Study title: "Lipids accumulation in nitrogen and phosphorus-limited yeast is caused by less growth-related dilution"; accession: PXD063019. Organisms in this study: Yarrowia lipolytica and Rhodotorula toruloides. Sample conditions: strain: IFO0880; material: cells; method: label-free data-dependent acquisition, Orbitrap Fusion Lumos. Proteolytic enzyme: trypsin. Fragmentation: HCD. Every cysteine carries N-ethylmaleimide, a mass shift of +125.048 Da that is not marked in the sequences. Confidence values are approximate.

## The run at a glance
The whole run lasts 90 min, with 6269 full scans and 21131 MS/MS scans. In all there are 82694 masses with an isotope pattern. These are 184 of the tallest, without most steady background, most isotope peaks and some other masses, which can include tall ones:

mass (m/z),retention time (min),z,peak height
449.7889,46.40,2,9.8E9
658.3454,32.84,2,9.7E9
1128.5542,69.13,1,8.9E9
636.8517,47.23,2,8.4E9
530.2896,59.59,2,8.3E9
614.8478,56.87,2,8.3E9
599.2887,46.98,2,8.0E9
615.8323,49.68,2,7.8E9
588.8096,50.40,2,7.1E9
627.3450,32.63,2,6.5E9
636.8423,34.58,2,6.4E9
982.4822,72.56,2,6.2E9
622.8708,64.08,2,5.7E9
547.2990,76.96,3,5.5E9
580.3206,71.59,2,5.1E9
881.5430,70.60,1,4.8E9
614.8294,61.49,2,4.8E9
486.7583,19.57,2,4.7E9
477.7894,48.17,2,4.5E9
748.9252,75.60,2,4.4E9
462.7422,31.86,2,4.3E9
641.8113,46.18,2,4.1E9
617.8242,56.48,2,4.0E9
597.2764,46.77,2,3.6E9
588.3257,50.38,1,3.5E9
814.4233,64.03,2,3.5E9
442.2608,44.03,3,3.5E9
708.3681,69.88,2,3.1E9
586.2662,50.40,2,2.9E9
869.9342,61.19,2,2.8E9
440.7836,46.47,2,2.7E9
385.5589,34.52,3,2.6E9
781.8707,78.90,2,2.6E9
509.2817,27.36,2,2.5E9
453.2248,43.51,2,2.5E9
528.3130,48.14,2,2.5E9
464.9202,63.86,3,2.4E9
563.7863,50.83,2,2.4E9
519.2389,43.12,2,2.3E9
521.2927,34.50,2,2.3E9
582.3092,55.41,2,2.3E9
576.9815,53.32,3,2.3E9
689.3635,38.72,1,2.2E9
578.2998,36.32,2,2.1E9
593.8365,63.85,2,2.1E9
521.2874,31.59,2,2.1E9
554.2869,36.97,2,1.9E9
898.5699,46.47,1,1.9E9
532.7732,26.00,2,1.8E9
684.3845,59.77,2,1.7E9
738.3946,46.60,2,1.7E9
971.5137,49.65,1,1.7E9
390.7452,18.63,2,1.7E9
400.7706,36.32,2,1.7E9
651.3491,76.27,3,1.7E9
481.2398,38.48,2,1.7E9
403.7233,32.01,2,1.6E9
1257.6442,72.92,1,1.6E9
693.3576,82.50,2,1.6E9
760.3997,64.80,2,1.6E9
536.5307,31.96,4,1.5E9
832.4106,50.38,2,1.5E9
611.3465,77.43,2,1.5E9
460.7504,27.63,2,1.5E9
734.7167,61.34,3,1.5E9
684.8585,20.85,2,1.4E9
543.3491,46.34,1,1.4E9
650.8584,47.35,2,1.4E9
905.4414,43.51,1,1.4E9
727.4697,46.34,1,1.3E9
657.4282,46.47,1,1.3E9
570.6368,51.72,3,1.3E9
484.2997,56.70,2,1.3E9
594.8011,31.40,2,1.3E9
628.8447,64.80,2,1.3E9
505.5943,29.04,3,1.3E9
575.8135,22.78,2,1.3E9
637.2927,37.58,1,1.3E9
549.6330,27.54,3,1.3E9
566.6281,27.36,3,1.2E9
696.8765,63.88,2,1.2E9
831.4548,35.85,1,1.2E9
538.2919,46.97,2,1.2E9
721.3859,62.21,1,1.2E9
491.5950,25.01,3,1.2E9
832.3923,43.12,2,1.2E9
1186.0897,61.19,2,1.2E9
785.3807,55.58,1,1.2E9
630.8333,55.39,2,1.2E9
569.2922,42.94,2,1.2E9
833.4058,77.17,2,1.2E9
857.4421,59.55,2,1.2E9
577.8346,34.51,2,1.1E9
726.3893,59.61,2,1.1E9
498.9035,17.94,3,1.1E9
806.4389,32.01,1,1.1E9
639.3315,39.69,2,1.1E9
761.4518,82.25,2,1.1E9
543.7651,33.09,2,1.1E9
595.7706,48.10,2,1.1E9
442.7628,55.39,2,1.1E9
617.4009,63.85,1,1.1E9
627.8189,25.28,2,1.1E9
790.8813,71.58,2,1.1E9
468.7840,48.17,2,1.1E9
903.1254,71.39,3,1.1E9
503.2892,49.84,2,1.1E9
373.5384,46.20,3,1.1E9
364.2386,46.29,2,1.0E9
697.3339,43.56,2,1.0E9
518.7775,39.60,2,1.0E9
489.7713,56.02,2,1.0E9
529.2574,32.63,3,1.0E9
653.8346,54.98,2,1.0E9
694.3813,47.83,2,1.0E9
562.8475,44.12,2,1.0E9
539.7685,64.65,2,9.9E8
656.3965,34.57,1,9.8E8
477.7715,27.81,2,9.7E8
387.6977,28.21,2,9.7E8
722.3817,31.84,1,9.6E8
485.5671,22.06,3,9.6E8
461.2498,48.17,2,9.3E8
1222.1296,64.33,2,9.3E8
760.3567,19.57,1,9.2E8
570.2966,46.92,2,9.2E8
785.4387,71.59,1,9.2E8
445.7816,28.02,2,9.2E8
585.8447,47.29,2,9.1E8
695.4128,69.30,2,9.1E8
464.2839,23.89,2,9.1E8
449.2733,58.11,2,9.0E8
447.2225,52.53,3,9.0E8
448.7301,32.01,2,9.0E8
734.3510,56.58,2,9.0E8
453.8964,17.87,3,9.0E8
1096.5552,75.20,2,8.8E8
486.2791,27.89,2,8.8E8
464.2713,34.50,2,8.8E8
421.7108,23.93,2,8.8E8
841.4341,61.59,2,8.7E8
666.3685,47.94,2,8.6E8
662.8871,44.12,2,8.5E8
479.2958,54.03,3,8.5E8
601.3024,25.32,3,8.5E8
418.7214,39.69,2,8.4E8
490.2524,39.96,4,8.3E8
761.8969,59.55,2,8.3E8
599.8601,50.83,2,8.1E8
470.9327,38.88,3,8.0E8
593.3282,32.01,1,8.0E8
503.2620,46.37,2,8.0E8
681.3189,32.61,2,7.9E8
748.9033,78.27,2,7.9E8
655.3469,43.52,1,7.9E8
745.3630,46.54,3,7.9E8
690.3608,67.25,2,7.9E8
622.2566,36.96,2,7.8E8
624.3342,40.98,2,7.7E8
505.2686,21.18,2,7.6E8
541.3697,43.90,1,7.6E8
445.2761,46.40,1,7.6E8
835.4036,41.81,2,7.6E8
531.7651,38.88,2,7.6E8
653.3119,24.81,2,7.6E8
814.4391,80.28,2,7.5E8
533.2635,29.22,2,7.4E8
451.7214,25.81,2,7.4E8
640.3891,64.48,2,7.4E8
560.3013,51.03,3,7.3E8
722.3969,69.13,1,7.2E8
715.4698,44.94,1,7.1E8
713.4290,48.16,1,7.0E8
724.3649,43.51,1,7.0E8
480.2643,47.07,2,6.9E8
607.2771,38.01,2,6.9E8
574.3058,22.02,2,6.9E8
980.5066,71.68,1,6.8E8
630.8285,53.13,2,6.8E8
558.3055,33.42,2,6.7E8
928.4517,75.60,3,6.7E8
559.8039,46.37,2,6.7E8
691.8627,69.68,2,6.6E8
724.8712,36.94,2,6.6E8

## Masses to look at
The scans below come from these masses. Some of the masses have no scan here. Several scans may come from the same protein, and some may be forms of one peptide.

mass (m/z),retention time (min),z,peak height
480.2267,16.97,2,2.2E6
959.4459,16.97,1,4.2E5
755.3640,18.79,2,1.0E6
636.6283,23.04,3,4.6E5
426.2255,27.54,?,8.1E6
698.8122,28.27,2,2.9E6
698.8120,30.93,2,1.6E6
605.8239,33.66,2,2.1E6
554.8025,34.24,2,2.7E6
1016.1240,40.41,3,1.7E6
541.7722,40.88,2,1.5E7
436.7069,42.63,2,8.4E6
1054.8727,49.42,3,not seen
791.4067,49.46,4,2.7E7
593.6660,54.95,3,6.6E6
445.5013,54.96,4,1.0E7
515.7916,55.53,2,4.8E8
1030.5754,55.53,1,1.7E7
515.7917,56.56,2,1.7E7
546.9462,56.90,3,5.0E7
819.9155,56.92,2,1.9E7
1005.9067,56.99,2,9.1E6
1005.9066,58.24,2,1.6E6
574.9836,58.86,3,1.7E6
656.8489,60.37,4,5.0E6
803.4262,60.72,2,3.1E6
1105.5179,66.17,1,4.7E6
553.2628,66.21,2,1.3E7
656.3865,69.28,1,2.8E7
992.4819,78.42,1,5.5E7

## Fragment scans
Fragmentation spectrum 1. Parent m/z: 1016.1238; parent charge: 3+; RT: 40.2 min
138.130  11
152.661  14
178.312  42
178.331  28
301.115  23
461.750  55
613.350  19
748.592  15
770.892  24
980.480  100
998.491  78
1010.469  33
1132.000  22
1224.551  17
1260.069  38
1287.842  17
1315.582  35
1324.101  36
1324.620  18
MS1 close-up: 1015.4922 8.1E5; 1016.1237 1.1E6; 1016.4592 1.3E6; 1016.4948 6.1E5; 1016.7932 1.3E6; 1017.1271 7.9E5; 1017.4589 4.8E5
Call: GGDAVQANAQDGSGYN(deam)NANFATPPDGQRPR - 0.70 / GGDAVQANAQDGSGYNNAN(deam)FATPPDGQRPR - 0.10 / GGDAVQANAQDGSGYNN(deam)ANFATPPDGQRPR - 0.10
Source protein: Extracellular metalloproteinase (FGENESH: predicted gene_2.342, A0A0K3C9K7)
Assigned peaks (first sequence):
301.115: b4
461.750: y8(2+)
613.350: y5
770.892: y14(2+)
1010.469: y19(2+)
1224.551: y23(2+)
1260.069: y24(2+)
1315.582: y25-17(2+)
1324.101: y25(2+)

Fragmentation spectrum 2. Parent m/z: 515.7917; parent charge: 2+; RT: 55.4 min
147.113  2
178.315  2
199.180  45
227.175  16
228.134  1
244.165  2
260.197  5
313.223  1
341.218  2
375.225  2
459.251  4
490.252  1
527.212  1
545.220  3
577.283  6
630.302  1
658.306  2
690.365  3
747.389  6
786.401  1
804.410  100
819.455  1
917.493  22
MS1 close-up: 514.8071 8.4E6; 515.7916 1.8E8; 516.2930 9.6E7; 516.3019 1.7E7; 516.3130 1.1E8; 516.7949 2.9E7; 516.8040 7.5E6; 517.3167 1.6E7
Call: ILGGLSDDLK - 0.99
Source protein: Aspartate-semialdehyde dehydrogenase (FGENESH: predicted gene_12.232, A0A0K3CSP2)
Assigned peaks:
147.113: y1
199.180: a2
227.175: b2
228.134: int. LGG
260.197: y2
313.223: a4
341.218: b4
375.225: y3
459.251: y9(2+)
490.252: y4
577.283: y5
690.365: y6
747.389: y7
786.401: y8-18
804.410: y8
917.493: y9

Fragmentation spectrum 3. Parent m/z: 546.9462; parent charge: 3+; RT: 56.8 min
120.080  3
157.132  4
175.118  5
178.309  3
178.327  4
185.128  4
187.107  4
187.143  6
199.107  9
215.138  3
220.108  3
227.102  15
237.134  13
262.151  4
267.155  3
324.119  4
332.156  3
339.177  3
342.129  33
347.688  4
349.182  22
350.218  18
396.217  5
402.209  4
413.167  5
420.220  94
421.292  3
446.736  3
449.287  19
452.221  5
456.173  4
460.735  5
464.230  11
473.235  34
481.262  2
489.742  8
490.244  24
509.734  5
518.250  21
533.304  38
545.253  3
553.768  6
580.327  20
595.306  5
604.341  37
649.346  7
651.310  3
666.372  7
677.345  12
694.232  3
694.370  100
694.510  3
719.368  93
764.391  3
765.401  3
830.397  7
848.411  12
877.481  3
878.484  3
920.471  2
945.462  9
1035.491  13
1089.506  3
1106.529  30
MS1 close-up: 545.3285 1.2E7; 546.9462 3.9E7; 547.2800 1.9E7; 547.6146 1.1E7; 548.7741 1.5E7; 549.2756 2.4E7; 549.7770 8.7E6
Call: VHLVMNPEDAIASSR - 0.99
Source protein: FHA domain-containing protein (FGENESH: predicted gene_13.219, A0A0K3CNH3)
Assigned peaks:
157.132: int. AI-28
175.118: y1
185.128: int. AI
199.107: int. PE-28
227.102: int. PE
237.134: b2
262.151: y2
267.155: y5(2+)
324.119: int. PED-18
332.156: y3-17
339.177: b6-17(2+)
342.129: int. PED
347.688: b6(2+)
349.182: y3
350.218: b3
396.217: b7(2+)
402.209: y4-18
413.167: int. PEDA
420.220: y4
421.292: a4
449.287: b4
452.221: b8-17(2+)
456.173: int. NPED
460.735: b8(2+)
464.230: y9-18(2+)
473.235: y9(2+)
481.262: int. HLVM
509.734: b9-17(2+)
518.250: b9(2+)
533.304: y5
545.253: b10-17(2+)
553.768: b10(2+)
580.327: b5
604.341: y6
666.372: a6
677.345: b6-17
694.370: b6
719.368: y7
830.397: y8-18
848.411: y8
920.471: b8
945.462: y9
1035.491: b9
1089.506: b10-17
1106.529: b10

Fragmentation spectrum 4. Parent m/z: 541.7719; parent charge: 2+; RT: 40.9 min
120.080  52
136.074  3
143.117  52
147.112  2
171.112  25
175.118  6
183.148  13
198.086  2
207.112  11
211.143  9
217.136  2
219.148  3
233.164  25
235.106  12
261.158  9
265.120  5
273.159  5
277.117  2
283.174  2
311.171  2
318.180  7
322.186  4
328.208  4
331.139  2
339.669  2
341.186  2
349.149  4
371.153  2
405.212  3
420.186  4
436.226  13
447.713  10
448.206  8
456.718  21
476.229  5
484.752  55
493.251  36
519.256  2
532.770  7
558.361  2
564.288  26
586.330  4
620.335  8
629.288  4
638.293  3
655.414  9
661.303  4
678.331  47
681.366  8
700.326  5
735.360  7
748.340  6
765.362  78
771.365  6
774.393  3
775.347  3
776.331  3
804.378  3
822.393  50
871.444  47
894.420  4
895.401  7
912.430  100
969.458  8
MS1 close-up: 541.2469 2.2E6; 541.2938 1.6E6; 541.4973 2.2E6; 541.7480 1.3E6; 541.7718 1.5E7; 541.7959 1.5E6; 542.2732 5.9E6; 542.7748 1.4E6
Call: AVFSNAGNFR - 0.99
Source protein: Aspartate-semialdehyde dehydrogenase (FGENESH: predicted gene_12.232, A0A0K3CSP2)
Assigned peaks:
120.080: immonium F
143.117: a2
171.112: b2
175.118: y1
207.112: int. FS-28
235.106: int. FS
318.180: b3
322.186: y2
331.139: int. FSN-18
339.669: y6(2+)
349.149: int. FSN
405.212: b4
420.186: int. FSNA
436.226: y3
447.713: y8-18(2+)
448.206: y8-17(2+)
456.718: y8(2+)
476.229: y4-17
493.251: y4
519.256: b5
532.770: prec-18(2+)
564.288: y5
661.303: y6-17
678.331: y6
748.340: y7-17
765.362: y7
894.420: y8-18
895.401: y8-17
912.430: y8

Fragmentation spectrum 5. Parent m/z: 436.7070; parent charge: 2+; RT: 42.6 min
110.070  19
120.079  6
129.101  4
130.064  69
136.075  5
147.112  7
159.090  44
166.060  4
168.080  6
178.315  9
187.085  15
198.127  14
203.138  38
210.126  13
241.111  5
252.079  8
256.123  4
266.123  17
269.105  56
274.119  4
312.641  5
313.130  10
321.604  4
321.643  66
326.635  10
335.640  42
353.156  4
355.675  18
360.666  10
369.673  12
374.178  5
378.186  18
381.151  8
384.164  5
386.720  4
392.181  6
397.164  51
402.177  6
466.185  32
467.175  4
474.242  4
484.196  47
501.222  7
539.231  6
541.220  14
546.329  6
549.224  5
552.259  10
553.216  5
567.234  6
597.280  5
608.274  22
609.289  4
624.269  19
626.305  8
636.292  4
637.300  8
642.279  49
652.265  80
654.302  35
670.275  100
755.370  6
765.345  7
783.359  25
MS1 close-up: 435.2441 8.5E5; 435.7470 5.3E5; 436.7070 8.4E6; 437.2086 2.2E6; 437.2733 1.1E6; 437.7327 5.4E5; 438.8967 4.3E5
Call: MHQSWLA - 0.90
Source protein: BY PROTMAP: gi|472588572|gb|EMS26044.1| paired amphipathic helix protein Sin3a [Rhodosporidium toruloides NP11] gi|647396361|emb|CDR38474.1| RHTO0S03e09912g1_1 [Rhodosporidium toruloides] (FGENESH: predicted gene_1.462, A0A0K3CBT2)
Assigned peaks:
110.070: immonium H
159.090: immonium W
203.138: y2
241.111: a2
266.123: int. HQ
269.105: b2
274.119: int. SW
326.635: b5-18(2+)
335.640: b5(2+)
353.156: int. HQS
384.164: int. QSW-18
392.181: b6(2+)
397.164: b3
402.177: int. QSW
466.185: b4-18
467.175: b4-17
484.196: b4
539.231: int. HQSW
642.279: a5
652.265: b5-18
670.275: b5
765.345: b6-18
783.359: b6

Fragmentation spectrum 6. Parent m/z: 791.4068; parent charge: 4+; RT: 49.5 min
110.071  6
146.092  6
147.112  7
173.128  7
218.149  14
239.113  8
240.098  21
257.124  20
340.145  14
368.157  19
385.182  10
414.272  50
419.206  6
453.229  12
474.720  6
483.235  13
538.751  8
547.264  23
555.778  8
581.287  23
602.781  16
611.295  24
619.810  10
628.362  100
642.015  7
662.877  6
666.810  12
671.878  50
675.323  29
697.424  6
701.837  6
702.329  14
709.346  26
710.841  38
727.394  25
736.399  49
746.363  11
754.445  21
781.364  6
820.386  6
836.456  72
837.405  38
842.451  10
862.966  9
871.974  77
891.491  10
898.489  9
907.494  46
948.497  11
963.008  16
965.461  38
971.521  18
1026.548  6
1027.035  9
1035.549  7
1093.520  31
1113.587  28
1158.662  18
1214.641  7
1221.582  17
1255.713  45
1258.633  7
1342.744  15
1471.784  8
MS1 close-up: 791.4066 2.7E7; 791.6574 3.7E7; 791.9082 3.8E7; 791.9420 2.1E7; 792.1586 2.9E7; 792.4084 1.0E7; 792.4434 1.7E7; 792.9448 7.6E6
Call: MAHLQQQQQQQAASIESPPLGHGPSVPVAK - 0.99
Source protein: BY PROTMAP: gi|472588572|gb|EMS26044.1| paired amphipathic helix protein Sin3a [Rhodosporidium toruloides NP11] gi|647396361|emb|CDR38474.1| RHTO0S03e09912g1_1 [Rhodosporidium toruloides] (FGENESH: predicted gene_1.462, A0A0K3CBT2)
Assigned peaks:
110.071: immonium H
147.112: y1
218.149: y2
257.124: int. QQ
340.145: b3
385.182: int. QQQ
414.272: y4
419.206: b7(2+)
453.229: b4
474.720: b8-17(2+)
483.235: b8(2+)
538.751: b9-17(2+)
547.264: b9(2+)
581.287: b5
602.781: b10-17(2+)
611.295: b10(2+)
628.362: y13(2+)
662.877: y14-18(2+)
666.810: b11-17(2+)
671.878: y14(2+)
675.323: b11(2+)
697.424: y7
701.837: b12-18(2+)
702.329: b12-17(2+)
709.346: b6
710.841: b12(2+)
727.394: y15-18(2+)
736.399: y15(2+)
746.363: b13(2+)
754.445: y8
781.364: b14-17(2+)
836.456: y17(2+)
837.405: b7
862.966: y18-18(2+)
871.974: y18(2+)
898.489: y19-18(2+)
907.494: y19(2+)
963.008: y20-17(2+)
965.461: b8
971.521: y20(2+)
1026.548: y21-18(2+)
1027.035: y21-17(2+)
1035.549: y21(2+)
1093.520: b9
1158.662: y12
1221.582: b10
1255.713: y13
1342.744: y14
1471.784: y15

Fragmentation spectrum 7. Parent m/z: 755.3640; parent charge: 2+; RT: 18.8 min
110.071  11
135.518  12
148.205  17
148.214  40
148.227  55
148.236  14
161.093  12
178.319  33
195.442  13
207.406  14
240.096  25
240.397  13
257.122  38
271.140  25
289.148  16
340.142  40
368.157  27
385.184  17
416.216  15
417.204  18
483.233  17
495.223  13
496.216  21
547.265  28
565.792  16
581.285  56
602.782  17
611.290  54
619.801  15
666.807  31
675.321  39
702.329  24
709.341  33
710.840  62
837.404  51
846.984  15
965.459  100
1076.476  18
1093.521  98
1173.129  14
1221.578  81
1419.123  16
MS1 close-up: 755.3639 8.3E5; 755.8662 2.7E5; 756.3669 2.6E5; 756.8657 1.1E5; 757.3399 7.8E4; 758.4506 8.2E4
Compared with scan 6, the neutral mass is about 1652.88 Da lighter. Recurring here: that scan's b8, b8(2+), b9, b9(2+), b10, b10(2+), b11(2+) and b12(2+).
Call: MAHLQQQQQQQAA - 0.99
Source protein: BY PROTMAP: gi|472588572|gb|EMS26044.1| paired amphipathic helix protein Sin3a [Rhodosporidium toruloides NP11] gi|647396361|emb|CDR38474.1| RHTO0S03e09912g1_1 [Rhodosporidium toruloides] (FGENESH: predicted gene_1.462, A0A0K3CBT2)
Assigned peaks:
110.071: immonium H
161.093: y2
257.122: int. QQ
271.140: y3-18
289.148: y3
340.142: b3
385.184: int. QQQ
417.204: y4
483.233: b8(2+)
547.265: b9(2+)
581.285: b5
602.782: b10-17(2+)
611.290: b10(2+)
666.807: b11-17(2+)
675.321: b11(2+)
702.329: b12-17(2+)
709.341: b6
710.840: b12(2+)
837.404: b7
965.459: b8
1076.476: b9-17
1093.521: b9
1221.578: b10

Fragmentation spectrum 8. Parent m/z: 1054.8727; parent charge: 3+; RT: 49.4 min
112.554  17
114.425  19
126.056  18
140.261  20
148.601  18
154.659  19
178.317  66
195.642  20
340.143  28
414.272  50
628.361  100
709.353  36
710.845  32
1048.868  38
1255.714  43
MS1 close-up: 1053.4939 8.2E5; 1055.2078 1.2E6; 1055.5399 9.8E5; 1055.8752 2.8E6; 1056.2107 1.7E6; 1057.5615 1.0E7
Same neutral mass as scan 6, in a different charge state and at about the same time. The peaks in common include scan 6's b3, b6, b12(2+), y4, y13 and y13(2+).
Call: MAHLQQQQQQQAASIESPPLGHGPSVPVAK - 0.60
Source protein: BY PROTMAP: gi|472588572|gb|EMS26044.1| paired amphipathic helix protein Sin3a [Rhodosporidium toruloides NP11] gi|647396361|emb|CDR38474.1| RHTO0S03e09912g1_1 [Rhodosporidium toruloides] (FGENESH: predicted gene_1.462, A0A0K3CBT2), if the peptide is right
Assigned peaks:
340.143: b3
414.272: y4
628.361: y13(2+)
709.353: b6
710.845: b12(2+)
1048.868: prec-18(3+)
1255.714: y13

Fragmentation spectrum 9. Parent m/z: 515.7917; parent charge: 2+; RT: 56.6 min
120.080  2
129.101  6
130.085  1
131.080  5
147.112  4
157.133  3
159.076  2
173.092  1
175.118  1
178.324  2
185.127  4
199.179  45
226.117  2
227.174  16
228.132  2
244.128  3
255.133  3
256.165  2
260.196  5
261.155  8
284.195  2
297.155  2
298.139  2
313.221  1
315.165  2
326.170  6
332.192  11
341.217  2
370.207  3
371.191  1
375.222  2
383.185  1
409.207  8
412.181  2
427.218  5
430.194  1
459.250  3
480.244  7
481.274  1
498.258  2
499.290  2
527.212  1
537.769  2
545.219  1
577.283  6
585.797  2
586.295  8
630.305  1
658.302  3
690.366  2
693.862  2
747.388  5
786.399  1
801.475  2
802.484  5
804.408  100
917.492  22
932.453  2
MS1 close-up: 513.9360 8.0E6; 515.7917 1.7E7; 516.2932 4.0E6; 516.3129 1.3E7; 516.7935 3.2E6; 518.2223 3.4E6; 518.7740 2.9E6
Same precursor as scan 2. Shared peaks include scan 2's y2, y3, y5, y6, y7, y8, y9 and y9(2+).
Call: ILGGLSDDLK - 0.99
Source protein: Aspartate-semialdehyde dehydrogenase (FGENESH: predicted gene_12.232, A0A0K3CSP2)
Assigned peaks:
129.101: y1-18
130.085: y1-17
147.112: y1
199.179: a2
227.174: b2
228.132: int. LGG
260.196: y2
284.195: b3
313.221: a4
315.165: int. GGLS
341.217: b4
375.222: y3
459.250: y9(2+)
577.283: y5
690.366: y6
747.388: y7
786.399: y8-18
804.408: y8
917.492: y9

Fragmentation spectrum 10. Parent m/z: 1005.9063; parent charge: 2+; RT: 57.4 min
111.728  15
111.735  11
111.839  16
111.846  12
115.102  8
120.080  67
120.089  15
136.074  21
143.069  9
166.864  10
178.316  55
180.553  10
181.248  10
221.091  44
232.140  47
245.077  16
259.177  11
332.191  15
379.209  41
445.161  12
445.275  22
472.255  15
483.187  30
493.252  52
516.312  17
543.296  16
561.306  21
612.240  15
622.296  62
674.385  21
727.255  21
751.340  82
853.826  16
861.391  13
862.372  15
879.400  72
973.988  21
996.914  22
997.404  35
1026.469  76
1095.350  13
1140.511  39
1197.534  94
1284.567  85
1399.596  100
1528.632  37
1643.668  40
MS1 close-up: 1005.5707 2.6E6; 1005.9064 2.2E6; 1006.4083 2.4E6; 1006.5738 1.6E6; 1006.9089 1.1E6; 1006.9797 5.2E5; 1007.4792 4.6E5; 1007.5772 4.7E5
Call: YGFDEDSGNFQEENFGR - 0.99
Source protein: Extracellular metalloproteinase (FGENESH: predicted gene_2.342, A0A0K3C9K7)
Assigned peaks:
120.080: immonium F
136.074: immonium Y
221.091: b2
232.140: y2
245.077: int. DE
379.209: y3
483.187: b4
493.252: y4
612.240: b5
622.296: y5
727.255: b6
751.340: y6
861.391: y7-18
862.372: y7-17
879.400: y7
996.914: prec-18(2+)
997.404: prec-17(2+)
1026.469: y8
1140.511: y9
1197.534: y10
1284.567: y11
1399.596: y12
1528.632: y13
1643.668: y14

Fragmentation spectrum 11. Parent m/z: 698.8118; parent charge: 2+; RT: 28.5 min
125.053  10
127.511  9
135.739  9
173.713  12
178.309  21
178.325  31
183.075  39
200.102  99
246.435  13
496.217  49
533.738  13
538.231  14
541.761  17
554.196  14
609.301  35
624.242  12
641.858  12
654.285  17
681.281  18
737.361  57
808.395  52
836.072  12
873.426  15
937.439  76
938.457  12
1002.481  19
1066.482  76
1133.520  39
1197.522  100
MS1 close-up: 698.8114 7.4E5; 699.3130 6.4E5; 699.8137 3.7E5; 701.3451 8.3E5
Call: AQMEEAQLSM(ox)SR - 0.99
Source protein: FHA domain-containing protein (FGENESH: predicted gene_13.219, A0A0K3CNH3)
Assigned peaks:
183.075: b2-17
200.102: b2
496.217: y4
533.738: y9(2+)
609.301: y5
654.285: y11-18(2+)
737.361: y6
808.395: y7
937.439: y8
1002.481: y9-64
1066.482: y9
1133.520: y10-64
1197.522: y10

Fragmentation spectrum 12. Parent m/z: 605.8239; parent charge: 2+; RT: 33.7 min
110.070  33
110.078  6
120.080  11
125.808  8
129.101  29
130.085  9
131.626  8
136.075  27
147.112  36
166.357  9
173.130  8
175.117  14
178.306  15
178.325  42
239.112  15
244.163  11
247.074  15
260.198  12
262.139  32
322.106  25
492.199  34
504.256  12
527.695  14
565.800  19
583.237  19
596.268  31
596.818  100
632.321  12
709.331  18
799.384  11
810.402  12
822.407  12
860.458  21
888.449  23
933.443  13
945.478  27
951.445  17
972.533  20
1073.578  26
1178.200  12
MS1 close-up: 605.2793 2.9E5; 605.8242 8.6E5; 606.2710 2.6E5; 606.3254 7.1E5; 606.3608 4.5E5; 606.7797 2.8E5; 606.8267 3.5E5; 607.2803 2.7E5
Call: HTVDNAAIELK - 0.99
Source protein: Translation initiation factor eIF2B subunit epsilon (FGENESH: predicted gene_17.104, A0A0K3CS94)
Assigned peaks:
110.070: immonium H
129.101: y1-18
130.085: y1-17
147.112: y1
239.112: b2
260.198: y2
596.818: prec-18(2+)
709.331: b7
822.407: b8
933.443: b9-18
951.445: b9
972.533: y9
1073.578: y10

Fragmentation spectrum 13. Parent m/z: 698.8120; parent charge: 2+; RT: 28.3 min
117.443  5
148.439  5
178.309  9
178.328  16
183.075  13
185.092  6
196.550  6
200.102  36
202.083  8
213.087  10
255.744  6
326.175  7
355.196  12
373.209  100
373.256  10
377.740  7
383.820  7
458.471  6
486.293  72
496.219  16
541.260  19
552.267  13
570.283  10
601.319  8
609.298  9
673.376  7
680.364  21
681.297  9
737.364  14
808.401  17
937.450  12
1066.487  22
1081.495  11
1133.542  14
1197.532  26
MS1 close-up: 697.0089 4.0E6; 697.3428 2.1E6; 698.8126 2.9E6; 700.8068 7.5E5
The same precursor as scan 11 and at about the same time. Recurring here: scan 11's b2, y4, y5, y6, y7, y8, y9 and y10.
Call: AQMEEAQLSM(ox)SR - 0.99
Source protein: FHA domain-containing protein (FGENESH: predicted gene_13.219, A0A0K3CNH3)
Assigned peaks:
183.075: b2-17
200.102: b2
496.219: y4
609.298: y5
737.364: y6
808.401: y7
937.450: y8
1066.487: y9
1197.532: y10

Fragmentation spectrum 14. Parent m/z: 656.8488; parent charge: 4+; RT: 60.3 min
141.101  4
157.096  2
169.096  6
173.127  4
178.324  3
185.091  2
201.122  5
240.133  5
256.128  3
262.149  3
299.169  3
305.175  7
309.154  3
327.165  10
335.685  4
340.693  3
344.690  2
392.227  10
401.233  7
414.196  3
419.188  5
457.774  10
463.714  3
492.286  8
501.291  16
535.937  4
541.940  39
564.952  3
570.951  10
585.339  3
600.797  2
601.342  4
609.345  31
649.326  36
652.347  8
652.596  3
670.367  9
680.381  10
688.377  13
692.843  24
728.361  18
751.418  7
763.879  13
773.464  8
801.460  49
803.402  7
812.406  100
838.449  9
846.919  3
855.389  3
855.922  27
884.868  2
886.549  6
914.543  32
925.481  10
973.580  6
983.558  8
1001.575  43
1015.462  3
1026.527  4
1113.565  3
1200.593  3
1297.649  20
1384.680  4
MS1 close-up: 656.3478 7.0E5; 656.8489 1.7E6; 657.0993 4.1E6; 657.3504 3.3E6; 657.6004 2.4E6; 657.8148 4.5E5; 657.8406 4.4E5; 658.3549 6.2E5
Call: RPFTVSLLSPAASPSSTSSAAPLHSR - 0.99
Source protein: P-loop containing nucleoside triphosphate hydrolase protein (FGENESH: predicted gene_1.562, A0A0K3CC16)
Assigned peaks:
141.101: int. PA-28
157.096: int. SP-28
169.096: int. PA
173.127: int. TV-28
185.091: int. SP
201.122: int. TV
240.133: int. PAA
256.128: int. SPA
262.149: y2
305.175: y5(2+)
327.165: int. SPAA
335.685: b6-18(2+)
340.693: y6(2+)
344.690: b6(2+)
392.227: b7-18(2+)
401.233: b3
457.774: b8(2+)
492.286: b9-18(2+)
501.291: b9(2+)
541.940: y17(3+)
570.951: y18(3+)
585.339: b11(2+)
600.797: y12(2+)
601.342: b5
609.345: y5
649.326: y13(2+)
652.347: prec-18(4+)
652.596: prec-17(4+)
670.367: b6-18
680.381: y6
688.377: b6
692.843: y14(2+)
728.361: y15(2+)
751.418: y7
763.879: y16(2+)
773.464: a7
801.460: b7
803.402: y17-18(2+)
812.406: y17(2+)
838.449: y8
846.919: y18-18(2+)
855.922: y18(2+)
886.549: a8
914.543: b8
925.481: y9
973.580: a9
983.558: b9-18
1001.575: b9
1026.527: y10
1113.565: y11
1200.593: y12
1297.649: y13
1384.680: y14

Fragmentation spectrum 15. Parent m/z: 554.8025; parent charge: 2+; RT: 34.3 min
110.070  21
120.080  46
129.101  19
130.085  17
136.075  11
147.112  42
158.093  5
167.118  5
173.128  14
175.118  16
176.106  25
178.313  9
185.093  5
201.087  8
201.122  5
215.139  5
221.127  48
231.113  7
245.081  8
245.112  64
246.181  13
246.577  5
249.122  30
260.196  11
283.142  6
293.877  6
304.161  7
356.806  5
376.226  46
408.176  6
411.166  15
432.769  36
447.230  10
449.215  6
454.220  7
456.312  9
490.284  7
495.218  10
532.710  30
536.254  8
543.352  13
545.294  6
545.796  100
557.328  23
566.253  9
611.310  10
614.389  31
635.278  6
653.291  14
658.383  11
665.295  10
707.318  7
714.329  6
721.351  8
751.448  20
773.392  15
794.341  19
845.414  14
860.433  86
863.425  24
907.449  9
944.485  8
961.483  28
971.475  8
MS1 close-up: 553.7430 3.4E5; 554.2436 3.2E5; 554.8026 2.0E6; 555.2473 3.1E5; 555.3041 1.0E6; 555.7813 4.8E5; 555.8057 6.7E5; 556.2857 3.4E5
Call: EDLHASPLVK - 0.99
Source protein: Alpha/Beta hydrolase fold (FGENESH: predicted gene_6.510, A0A0K3CGK4)
Assigned peaks:
110.070: immonium H
129.101: y1-18
130.085: y1-17
147.112: y1
245.081: b2
246.181: y2
376.226: y7(2+)
432.769: y8(2+)
456.312: y4
490.284: y9(2+)
495.218: b4
543.352: y5
545.796: prec-18(2+)
566.253: b5
614.389: y6
635.278: b6-18
653.291: b6
751.448: y7
845.414: b8-18
863.425: b8
944.485: b9-18

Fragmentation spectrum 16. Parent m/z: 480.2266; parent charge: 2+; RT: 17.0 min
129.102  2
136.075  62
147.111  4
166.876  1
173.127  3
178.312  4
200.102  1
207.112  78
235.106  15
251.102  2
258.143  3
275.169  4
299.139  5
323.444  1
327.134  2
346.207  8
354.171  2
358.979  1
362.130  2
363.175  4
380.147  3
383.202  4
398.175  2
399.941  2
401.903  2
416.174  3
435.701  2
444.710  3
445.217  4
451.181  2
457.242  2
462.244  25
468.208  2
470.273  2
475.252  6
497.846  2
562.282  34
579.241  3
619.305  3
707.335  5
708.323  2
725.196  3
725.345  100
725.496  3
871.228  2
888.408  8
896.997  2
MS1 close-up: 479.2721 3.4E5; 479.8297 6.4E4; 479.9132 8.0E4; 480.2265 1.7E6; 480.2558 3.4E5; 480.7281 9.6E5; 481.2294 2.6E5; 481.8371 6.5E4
Call: AYYSEAQK - 0.99
Source protein: Aspartate-semialdehyde dehydrogenase (FGENESH: predicted gene_12.232, A0A0K3CSP2)
Assigned peaks:
129.102: y1-18
136.075: immonium Y
147.111: y1
200.102: int. AQ
207.112: a2
235.106: b2
251.102: int. YS
258.143: y2-17
275.169: y2
299.139: int. YY-28
327.134: int. YY
346.207: y3
354.171: y6-18(2+)
363.175: y6(2+)
380.147: int. YSE
398.175: b3
416.174: int. SEAQ
435.701: y7-18(2+)
444.710: y7(2+)
451.181: int. YSEA
457.242: y4-18
475.252: y4
562.282: y5
707.335: y6-18
708.323: y6-17
725.345: y6
888.408: y7

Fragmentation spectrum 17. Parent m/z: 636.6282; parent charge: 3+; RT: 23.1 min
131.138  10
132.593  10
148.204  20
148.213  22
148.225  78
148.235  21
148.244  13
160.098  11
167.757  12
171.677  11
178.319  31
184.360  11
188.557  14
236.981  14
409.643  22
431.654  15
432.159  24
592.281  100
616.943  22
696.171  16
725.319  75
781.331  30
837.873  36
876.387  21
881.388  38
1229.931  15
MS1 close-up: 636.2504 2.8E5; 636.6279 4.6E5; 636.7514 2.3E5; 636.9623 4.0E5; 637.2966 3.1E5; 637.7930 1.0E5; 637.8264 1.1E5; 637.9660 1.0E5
Call: RPPSGDDERDEYGSLSK - 0.90
Source protein: BY PROTMAP: gi|472588572|gb|EMS26044.1| paired amphipathic helix protein Sin3a [Rhodosporidium toruloides NP11] gi|647396361|emb|CDR38474.1| RHTO0S03e09912g1_1 [Rhodosporidium toruloides] (FGENESH: predicted gene_1.462, A0A0K3CBT2)
Assigned peaks:
592.281: y10(2+)
725.319: b7
781.331: b14(2+)
837.873: b15(2+)
876.387: y16(2+)
881.388: b16(2+)

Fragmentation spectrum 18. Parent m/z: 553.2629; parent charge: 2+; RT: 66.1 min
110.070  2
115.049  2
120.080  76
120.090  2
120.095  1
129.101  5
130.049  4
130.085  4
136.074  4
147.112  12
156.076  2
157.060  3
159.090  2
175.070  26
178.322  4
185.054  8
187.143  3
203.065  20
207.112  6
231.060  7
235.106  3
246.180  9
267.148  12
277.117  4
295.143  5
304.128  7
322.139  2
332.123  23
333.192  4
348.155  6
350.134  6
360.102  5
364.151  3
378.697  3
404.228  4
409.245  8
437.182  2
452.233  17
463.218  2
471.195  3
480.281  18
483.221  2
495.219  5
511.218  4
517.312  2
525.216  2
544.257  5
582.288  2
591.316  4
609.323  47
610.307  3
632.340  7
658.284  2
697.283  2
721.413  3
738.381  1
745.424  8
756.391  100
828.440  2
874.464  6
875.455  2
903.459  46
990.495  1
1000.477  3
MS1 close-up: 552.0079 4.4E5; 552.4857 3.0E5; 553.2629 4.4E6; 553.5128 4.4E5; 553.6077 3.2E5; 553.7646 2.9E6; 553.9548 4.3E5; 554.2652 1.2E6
Call: DSFFEAYVK - 0.99
Source protein: P-loop containing nucleoside triphosphate hydrolase protein (FGENESH: predicted gene_1.562, A0A0K3CC16)
Assigned peaks:
120.080: immonium F
129.101: y1-18
130.085: y1-17
136.074: immonium Y
147.112: y1
175.070: a2
185.054: b2-18
203.065: b2
207.112: int. SF-28
235.106: int. SF
246.180: y2
267.148: int. FF-28
277.117: int. FE
295.143: int. FF
322.139: a3
332.123: b3-18
348.155: int. FEA
350.134: b3
364.151: int. EAY
378.697: y6(2+)
409.245: y3
452.233: y7(2+)
463.218: int. EAYV
480.281: y4
511.218: int. SFFE
544.257: prec-18(2+)
591.316: y5-18
609.323: y5
697.283: b6
738.381: y6-18
756.391: y6
903.459: y7
990.495: y8

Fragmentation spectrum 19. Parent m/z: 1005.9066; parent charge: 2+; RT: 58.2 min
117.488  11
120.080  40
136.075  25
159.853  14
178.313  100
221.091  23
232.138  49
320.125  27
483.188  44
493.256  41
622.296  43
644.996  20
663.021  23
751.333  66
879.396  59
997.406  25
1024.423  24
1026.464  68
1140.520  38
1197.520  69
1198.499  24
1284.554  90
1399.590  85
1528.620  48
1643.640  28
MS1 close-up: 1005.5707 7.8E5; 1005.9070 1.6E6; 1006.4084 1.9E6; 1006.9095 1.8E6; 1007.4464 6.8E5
The same precursor as scan 10. The peaks in common include that scan's y7, y8, y9, y10, y11, y12, y13 and y14.
Call: YGFDEDSGNFQEENFGR - 0.99
Source protein: Extracellular metalloproteinase (FGENESH: predicted gene_2.342, A0A0K3C9K7)
Assigned peaks:
120.080: immonium F
136.075: immonium Y
221.091: b2
232.138: y2
320.125: int. GFD
483.188: b4
493.256: y4
622.296: y5
751.333: y6
879.396: y7
997.406: prec-17(2+)
1026.464: y8
1140.520: y9
1197.520: y10
1284.554: y11
1399.590: y12
1528.620: y13
1643.640: y14

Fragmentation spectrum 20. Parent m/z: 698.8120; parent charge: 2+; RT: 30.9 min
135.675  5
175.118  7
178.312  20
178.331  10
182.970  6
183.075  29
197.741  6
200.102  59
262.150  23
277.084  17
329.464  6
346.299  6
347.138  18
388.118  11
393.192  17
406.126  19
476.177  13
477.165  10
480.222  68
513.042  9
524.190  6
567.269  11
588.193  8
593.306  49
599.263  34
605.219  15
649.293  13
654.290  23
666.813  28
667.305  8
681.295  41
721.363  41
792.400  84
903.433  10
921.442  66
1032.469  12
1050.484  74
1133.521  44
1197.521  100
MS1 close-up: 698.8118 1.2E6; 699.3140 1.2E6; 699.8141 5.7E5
Call: AQM(ox)EEAQLSMSR - 0.99
Source protein: FHA domain-containing protein (FGENESH: predicted gene_13.219, A0A0K3CNH3)
Assigned peaks:
175.118: y1
183.075: b2-17
200.102: b2
262.150: y2
277.084: int. M(ox)E
347.138: b3
388.118: int. M(ox)EE-18
393.192: y3
406.126: int. M(ox)EE
476.177: b4
477.165: int. M(ox)EEA
480.222: y4
588.193: b5-17
593.306: y5
599.263: y10(2+)
605.219: b5
654.290: y11-18(2+)
666.813: prec-64(2+)
721.363: y6
792.400: y7
903.433: y8-18
921.442: y8
1032.469: y9-18
1050.484: y9
1133.521: y10-64
1197.521: y10

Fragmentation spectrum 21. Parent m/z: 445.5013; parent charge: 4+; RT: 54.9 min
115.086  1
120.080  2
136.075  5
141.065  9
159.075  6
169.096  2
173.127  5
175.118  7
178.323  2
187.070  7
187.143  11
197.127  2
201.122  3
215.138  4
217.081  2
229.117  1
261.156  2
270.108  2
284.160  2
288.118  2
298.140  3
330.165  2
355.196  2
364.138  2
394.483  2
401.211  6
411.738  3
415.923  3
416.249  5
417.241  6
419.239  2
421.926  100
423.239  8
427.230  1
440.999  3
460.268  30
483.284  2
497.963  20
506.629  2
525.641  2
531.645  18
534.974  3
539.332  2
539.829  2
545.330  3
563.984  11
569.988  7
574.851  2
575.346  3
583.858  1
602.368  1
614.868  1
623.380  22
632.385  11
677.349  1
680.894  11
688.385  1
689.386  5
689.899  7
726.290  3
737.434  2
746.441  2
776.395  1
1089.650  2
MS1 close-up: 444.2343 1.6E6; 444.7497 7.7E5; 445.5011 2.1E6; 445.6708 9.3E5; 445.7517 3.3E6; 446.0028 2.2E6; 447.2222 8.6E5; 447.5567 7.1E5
Call: ADTLDPALLRPGRLDR - 0.90
Source protein: 26S proteasome regulatory subunit 6B homolog (Rt10032_c09g3752, A0A511KIK3)
Assigned peaks:
159.075: a2
169.096: int. PA
175.118: y1
187.070: b2
187.143: int. TL-28
197.127: int. TL-18
201.122: int. LD-28
215.138: int. TL
217.081: int. DT
229.117: int. LD
270.108: b3-18
288.118: b3
330.165: int. DTL
421.926: y11(3+)
440.999: prec-18(4+)
460.268: y12(3+)
483.284: y8-17(2+)
497.963: y13(3+)
531.645: y14(3+)
539.332: y9-18(2+)
539.829: y9-17(2+)
569.988: y15(3+)
574.851: y10-18(2+)
575.346: y10-17(2+)
583.858: y10(2+)
623.380: y11-18(2+)
632.385: y11(2+)
680.894: y12-18(2+)
689.899: y12(2+)
737.434: y13-18(2+)
746.441: y13(2+)

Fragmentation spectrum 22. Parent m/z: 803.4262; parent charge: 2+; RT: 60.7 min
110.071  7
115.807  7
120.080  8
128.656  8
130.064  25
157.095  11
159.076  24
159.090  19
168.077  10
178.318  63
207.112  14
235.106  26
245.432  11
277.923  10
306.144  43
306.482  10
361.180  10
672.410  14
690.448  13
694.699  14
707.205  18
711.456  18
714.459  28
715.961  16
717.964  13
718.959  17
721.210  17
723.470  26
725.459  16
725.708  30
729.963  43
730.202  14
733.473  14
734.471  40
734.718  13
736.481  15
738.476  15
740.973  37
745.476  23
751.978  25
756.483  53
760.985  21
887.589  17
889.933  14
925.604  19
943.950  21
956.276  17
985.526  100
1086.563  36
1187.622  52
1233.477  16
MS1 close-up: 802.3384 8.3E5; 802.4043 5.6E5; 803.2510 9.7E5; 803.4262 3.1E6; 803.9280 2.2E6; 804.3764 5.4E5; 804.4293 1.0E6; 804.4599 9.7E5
Call: SFALTTPSEGIGAQVK - 0.90
Source protein: BY PROTMAP: gi|472588572|gb|EMS26044.1| paired amphipathic helix protein Sin3a [Rhodosporidium toruloides NP11] gi|647396361|emb|CDR38474.1| RHTO0S03e09912g1_1 [Rhodosporidium toruloides] (FGENESH: predicted gene_1.462, A0A0K3CBT2)
Assigned peaks:
120.080: immonium F
207.112: a2
235.106: b2
306.144: b3
985.526: y10
1187.622: y12

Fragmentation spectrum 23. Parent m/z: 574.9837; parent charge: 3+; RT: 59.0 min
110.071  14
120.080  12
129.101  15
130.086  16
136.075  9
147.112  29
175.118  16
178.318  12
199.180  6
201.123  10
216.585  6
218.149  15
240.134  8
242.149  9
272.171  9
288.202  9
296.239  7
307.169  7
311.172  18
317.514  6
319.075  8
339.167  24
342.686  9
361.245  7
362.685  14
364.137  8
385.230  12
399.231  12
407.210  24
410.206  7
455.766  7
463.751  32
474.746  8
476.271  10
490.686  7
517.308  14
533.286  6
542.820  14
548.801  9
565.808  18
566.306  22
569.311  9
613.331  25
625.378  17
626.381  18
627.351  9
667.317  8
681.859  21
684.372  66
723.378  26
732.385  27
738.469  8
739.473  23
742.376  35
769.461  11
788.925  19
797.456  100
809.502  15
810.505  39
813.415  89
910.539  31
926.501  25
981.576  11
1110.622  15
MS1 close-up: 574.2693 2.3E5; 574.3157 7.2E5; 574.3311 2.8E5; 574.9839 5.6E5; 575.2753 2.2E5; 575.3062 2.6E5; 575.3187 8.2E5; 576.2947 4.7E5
Call: IRDLEGLLAEHDTIK - 0.99
Source protein: FHA domain-containing protein (FGENESH: predicted gene_13.219, A0A0K3CNH3)
Assigned peaks:
110.071: immonium H
129.101: y1-18
130.086: y1-17
147.112: y1
307.169: y5(2+)
342.686: b6(2+)
361.245: y3
362.685: y6-18(2+)
399.231: b7(2+)
407.210: y7(2+)
455.766: b8(2+)
463.751: y8(2+)
476.271: y4
548.801: y10(2+)
569.311: prec-17(3+)
613.331: y5
627.351: b5
681.859: b12(2+)
684.372: b6
723.378: b13-18(2+)
732.385: b13(2+)
742.376: y6
769.461: a7
788.925: b14(2+)
797.456: b7
813.415: y7
910.539: b8
926.501: y8
981.576: b9
1110.622: b10

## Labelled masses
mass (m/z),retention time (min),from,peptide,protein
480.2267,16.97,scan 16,AYYSEAQK,Aspartate-semialdehyde dehydrogenase (A0A0K3CSP2)
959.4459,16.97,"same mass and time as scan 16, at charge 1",AYYSEAQK,Aspartate-semialdehyde dehydrogenase (A0A0K3CSP2)
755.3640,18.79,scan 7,MAHLQQQQQQQAA,BY PROTMAP: gi|472588572|gb|EMS26044.1| paired amphipathic helix protein Sin3a [Rhodosporidium toruloides NP11] gi|647396361|emb|CDR38474.1| RHTO0S03e09912g1_1 [Rhodosporidium toruloides] (A0A0K3CBT2)
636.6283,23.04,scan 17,RPPSGDDERDEYGSLSK,BY PROTMAP: gi|472588572|gb|EMS26044.1| paired amphipathic helix protein Sin3a [Rhodosporidium toruloides NP11] gi|647396361|emb|CDR38474.1| RHTO0S03e09912g1_1 [Rhodosporidium toruloides] (A0A0K3CBT2)
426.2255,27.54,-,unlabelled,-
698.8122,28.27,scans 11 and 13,AQMEEAQLSM(ox)SR,FHA domain-containing protein (A0A0K3CNH3)
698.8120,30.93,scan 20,AQM(ox)EEAQLSMSR,FHA domain-containing protein (A0A0K3CNH3)
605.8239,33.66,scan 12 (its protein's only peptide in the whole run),HTVDNAAIELK,Translation initiation factor eIF2B subunit epsilon (A0A0K3CS94) (rests on one peptide)
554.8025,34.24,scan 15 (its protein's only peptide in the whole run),EDLHASPLVK,Alpha/Beta hydrolase fold (A0A0K3CGK4) (rests on one peptide)
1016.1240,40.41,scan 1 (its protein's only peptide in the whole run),GGDAVQANAQDGSGYN(deam)NANFATPPDGQRPR (site uncertain),Extracellular metalloproteinase (A0A0K3C9K7) (rests on one peptide)
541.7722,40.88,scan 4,AVFSNAGNFR,Aspartate-semialdehyde dehydrogenase (A0A0K3CSP2)
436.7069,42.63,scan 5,MHQSWLA,BY PROTMAP: gi|472588572|gb|EMS26044.1| paired amphipathic helix protein Sin3a [Rhodosporidium toruloides NP11] gi|647396361|emb|CDR38474.1| RHTO0S03e09912g1_1 [Rhodosporidium toruloides] (A0A0K3CBT2)
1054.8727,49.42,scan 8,MAHLQQQQQQQAASIESPPLGHGPSVPVAK (uncertain),"BY PROTMAP: gi|472588572|gb|EMS26044.1| paired amphipathic helix protein Sin3a [Rhodosporidium toruloides NP11] gi|647396361|emb|CDR38474.1| RHTO0S03e09912g1_1 [Rhodosporidium toruloides] (A0A0K3CBT2), if the peptide is right"
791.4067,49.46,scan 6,MAHLQQQQQQQAASIESPPLGHGPSVPVAK,BY PROTMAP: gi|472588572|gb|EMS26044.1| paired amphipathic helix protein Sin3a [Rhodosporidium toruloides NP11] gi|647396361|emb|CDR38474.1| RHTO0S03e09912g1_1 [Rhodosporidium toruloides] (A0A0K3CBT2)
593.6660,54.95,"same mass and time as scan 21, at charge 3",ADTLDPALLRPGRLDR,26S proteasome regulatory subunit 6B homolog (A0A511KIK3)
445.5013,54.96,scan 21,ADTLDPALLRPGRLDR,26S proteasome regulatory subunit 6B homolog (A0A511KIK3)
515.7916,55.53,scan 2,ILGGLSDDLK,Aspartate-semialdehyde dehydrogenase (A0A0K3CSP2)
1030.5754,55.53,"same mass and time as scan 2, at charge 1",ILGGLSDDLK,Aspartate-semialdehyde dehydrogenase (A0A0K3CSP2)
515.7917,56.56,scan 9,ILGGLSDDLK,Aspartate-semialdehyde dehydrogenase (A0A0K3CSP2)
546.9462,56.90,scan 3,VHLVMNPEDAIASSR,FHA domain-containing protein (A0A0K3CNH3)
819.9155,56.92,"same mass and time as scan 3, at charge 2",VHLVMNPEDAIASSR,FHA domain-containing protein (A0A0K3CNH3)
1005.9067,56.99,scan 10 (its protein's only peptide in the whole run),YGFDEDSGNFQEENFGR,Extracellular metalloproteinase (A0A0K3C9K7) (rests on one peptide)
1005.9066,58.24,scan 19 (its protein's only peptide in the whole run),YGFDEDSGNFQEENFGR,Extracellular metalloproteinase (A0A0K3C9K7) (rests on one peptide)
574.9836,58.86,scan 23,IRDLEGLLAEHDTIK,FHA domain-containing protein (A0A0K3CNH3)
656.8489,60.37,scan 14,RPFTVSLLSPAASPSSTSSAAPLHSR,P-loop containing nucleoside triphosphate hydrolase protein (A0A0K3CC16)
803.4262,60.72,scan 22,SFALTTPSEGIGAQVK,BY PROTMAP: gi|472588572|gb|EMS26044.1| paired amphipathic helix protein Sin3a [Rhodosporidium toruloides NP11] gi|647396361|emb|CDR38474.1| RHTO0S03e09912g1_1 [Rhodosporidium toruloides] (A0A0K3CBT2)
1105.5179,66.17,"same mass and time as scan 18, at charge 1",DSFFEAYVK,P-loop containing nucleoside triphosphate hydrolase protein (A0A0K3CC16)
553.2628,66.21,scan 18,DSFFEAYVK,P-loop containing nucleoside triphosphate hydrolase protein (A0A0K3CC16)
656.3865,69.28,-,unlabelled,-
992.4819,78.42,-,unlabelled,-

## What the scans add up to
- Scans 1, 10 and 19: 2 peptides of Extracellular metalloproteinase (FGENESH: predicted gene_2.342, A0A0K3C9K7). These scans cover residues 548-564 and 568-597 of its 873 residues.
- Scans 2, 4, 9 and 16: 3 peptides of Aspartate-semialdehyde dehydrogenase (FGENESH: predicted gene_12.232, A0A0K3CSP2). These scans cover residues 106-115, 220-229 and 279-286 of its 363 residues.
- Scans 3, 11, 13, 20 and 23: 3 peptides of FHA domain-containing protein (FGENESH: predicted gene_13.219, A0A0K3CNH3). These scans cover residues 207-221, 339-353 and 361-372 of its 778 residues.
- Scans 5, 6, 7, 17 and 22: 5 peptides of BY PROTMAP: gi|472588572|gb|EMS26044.1| paired amphipathic helix protein Sin3a [Rhodosporidium toruloides NP11] gi|647396361|emb|CDR38474.1| RHTO0S03e09912g1_1 [Rhodosporidium toruloides] (FGENESH: predicted gene_1.462, A0A0K3CBT2). These scans cover residues 494-523, 1328-1350 and 1400-1416 of its 1487 residues. Scan 8 may belong here too.
- Scans 14 and 18: 2 peptides of P-loop containing nucleoside triphosphate hydrolase protein (FGENESH: predicted gene_1.562, A0A0K3CC16). These scans cover residues 21-46 and 171-179 of its 841 residues.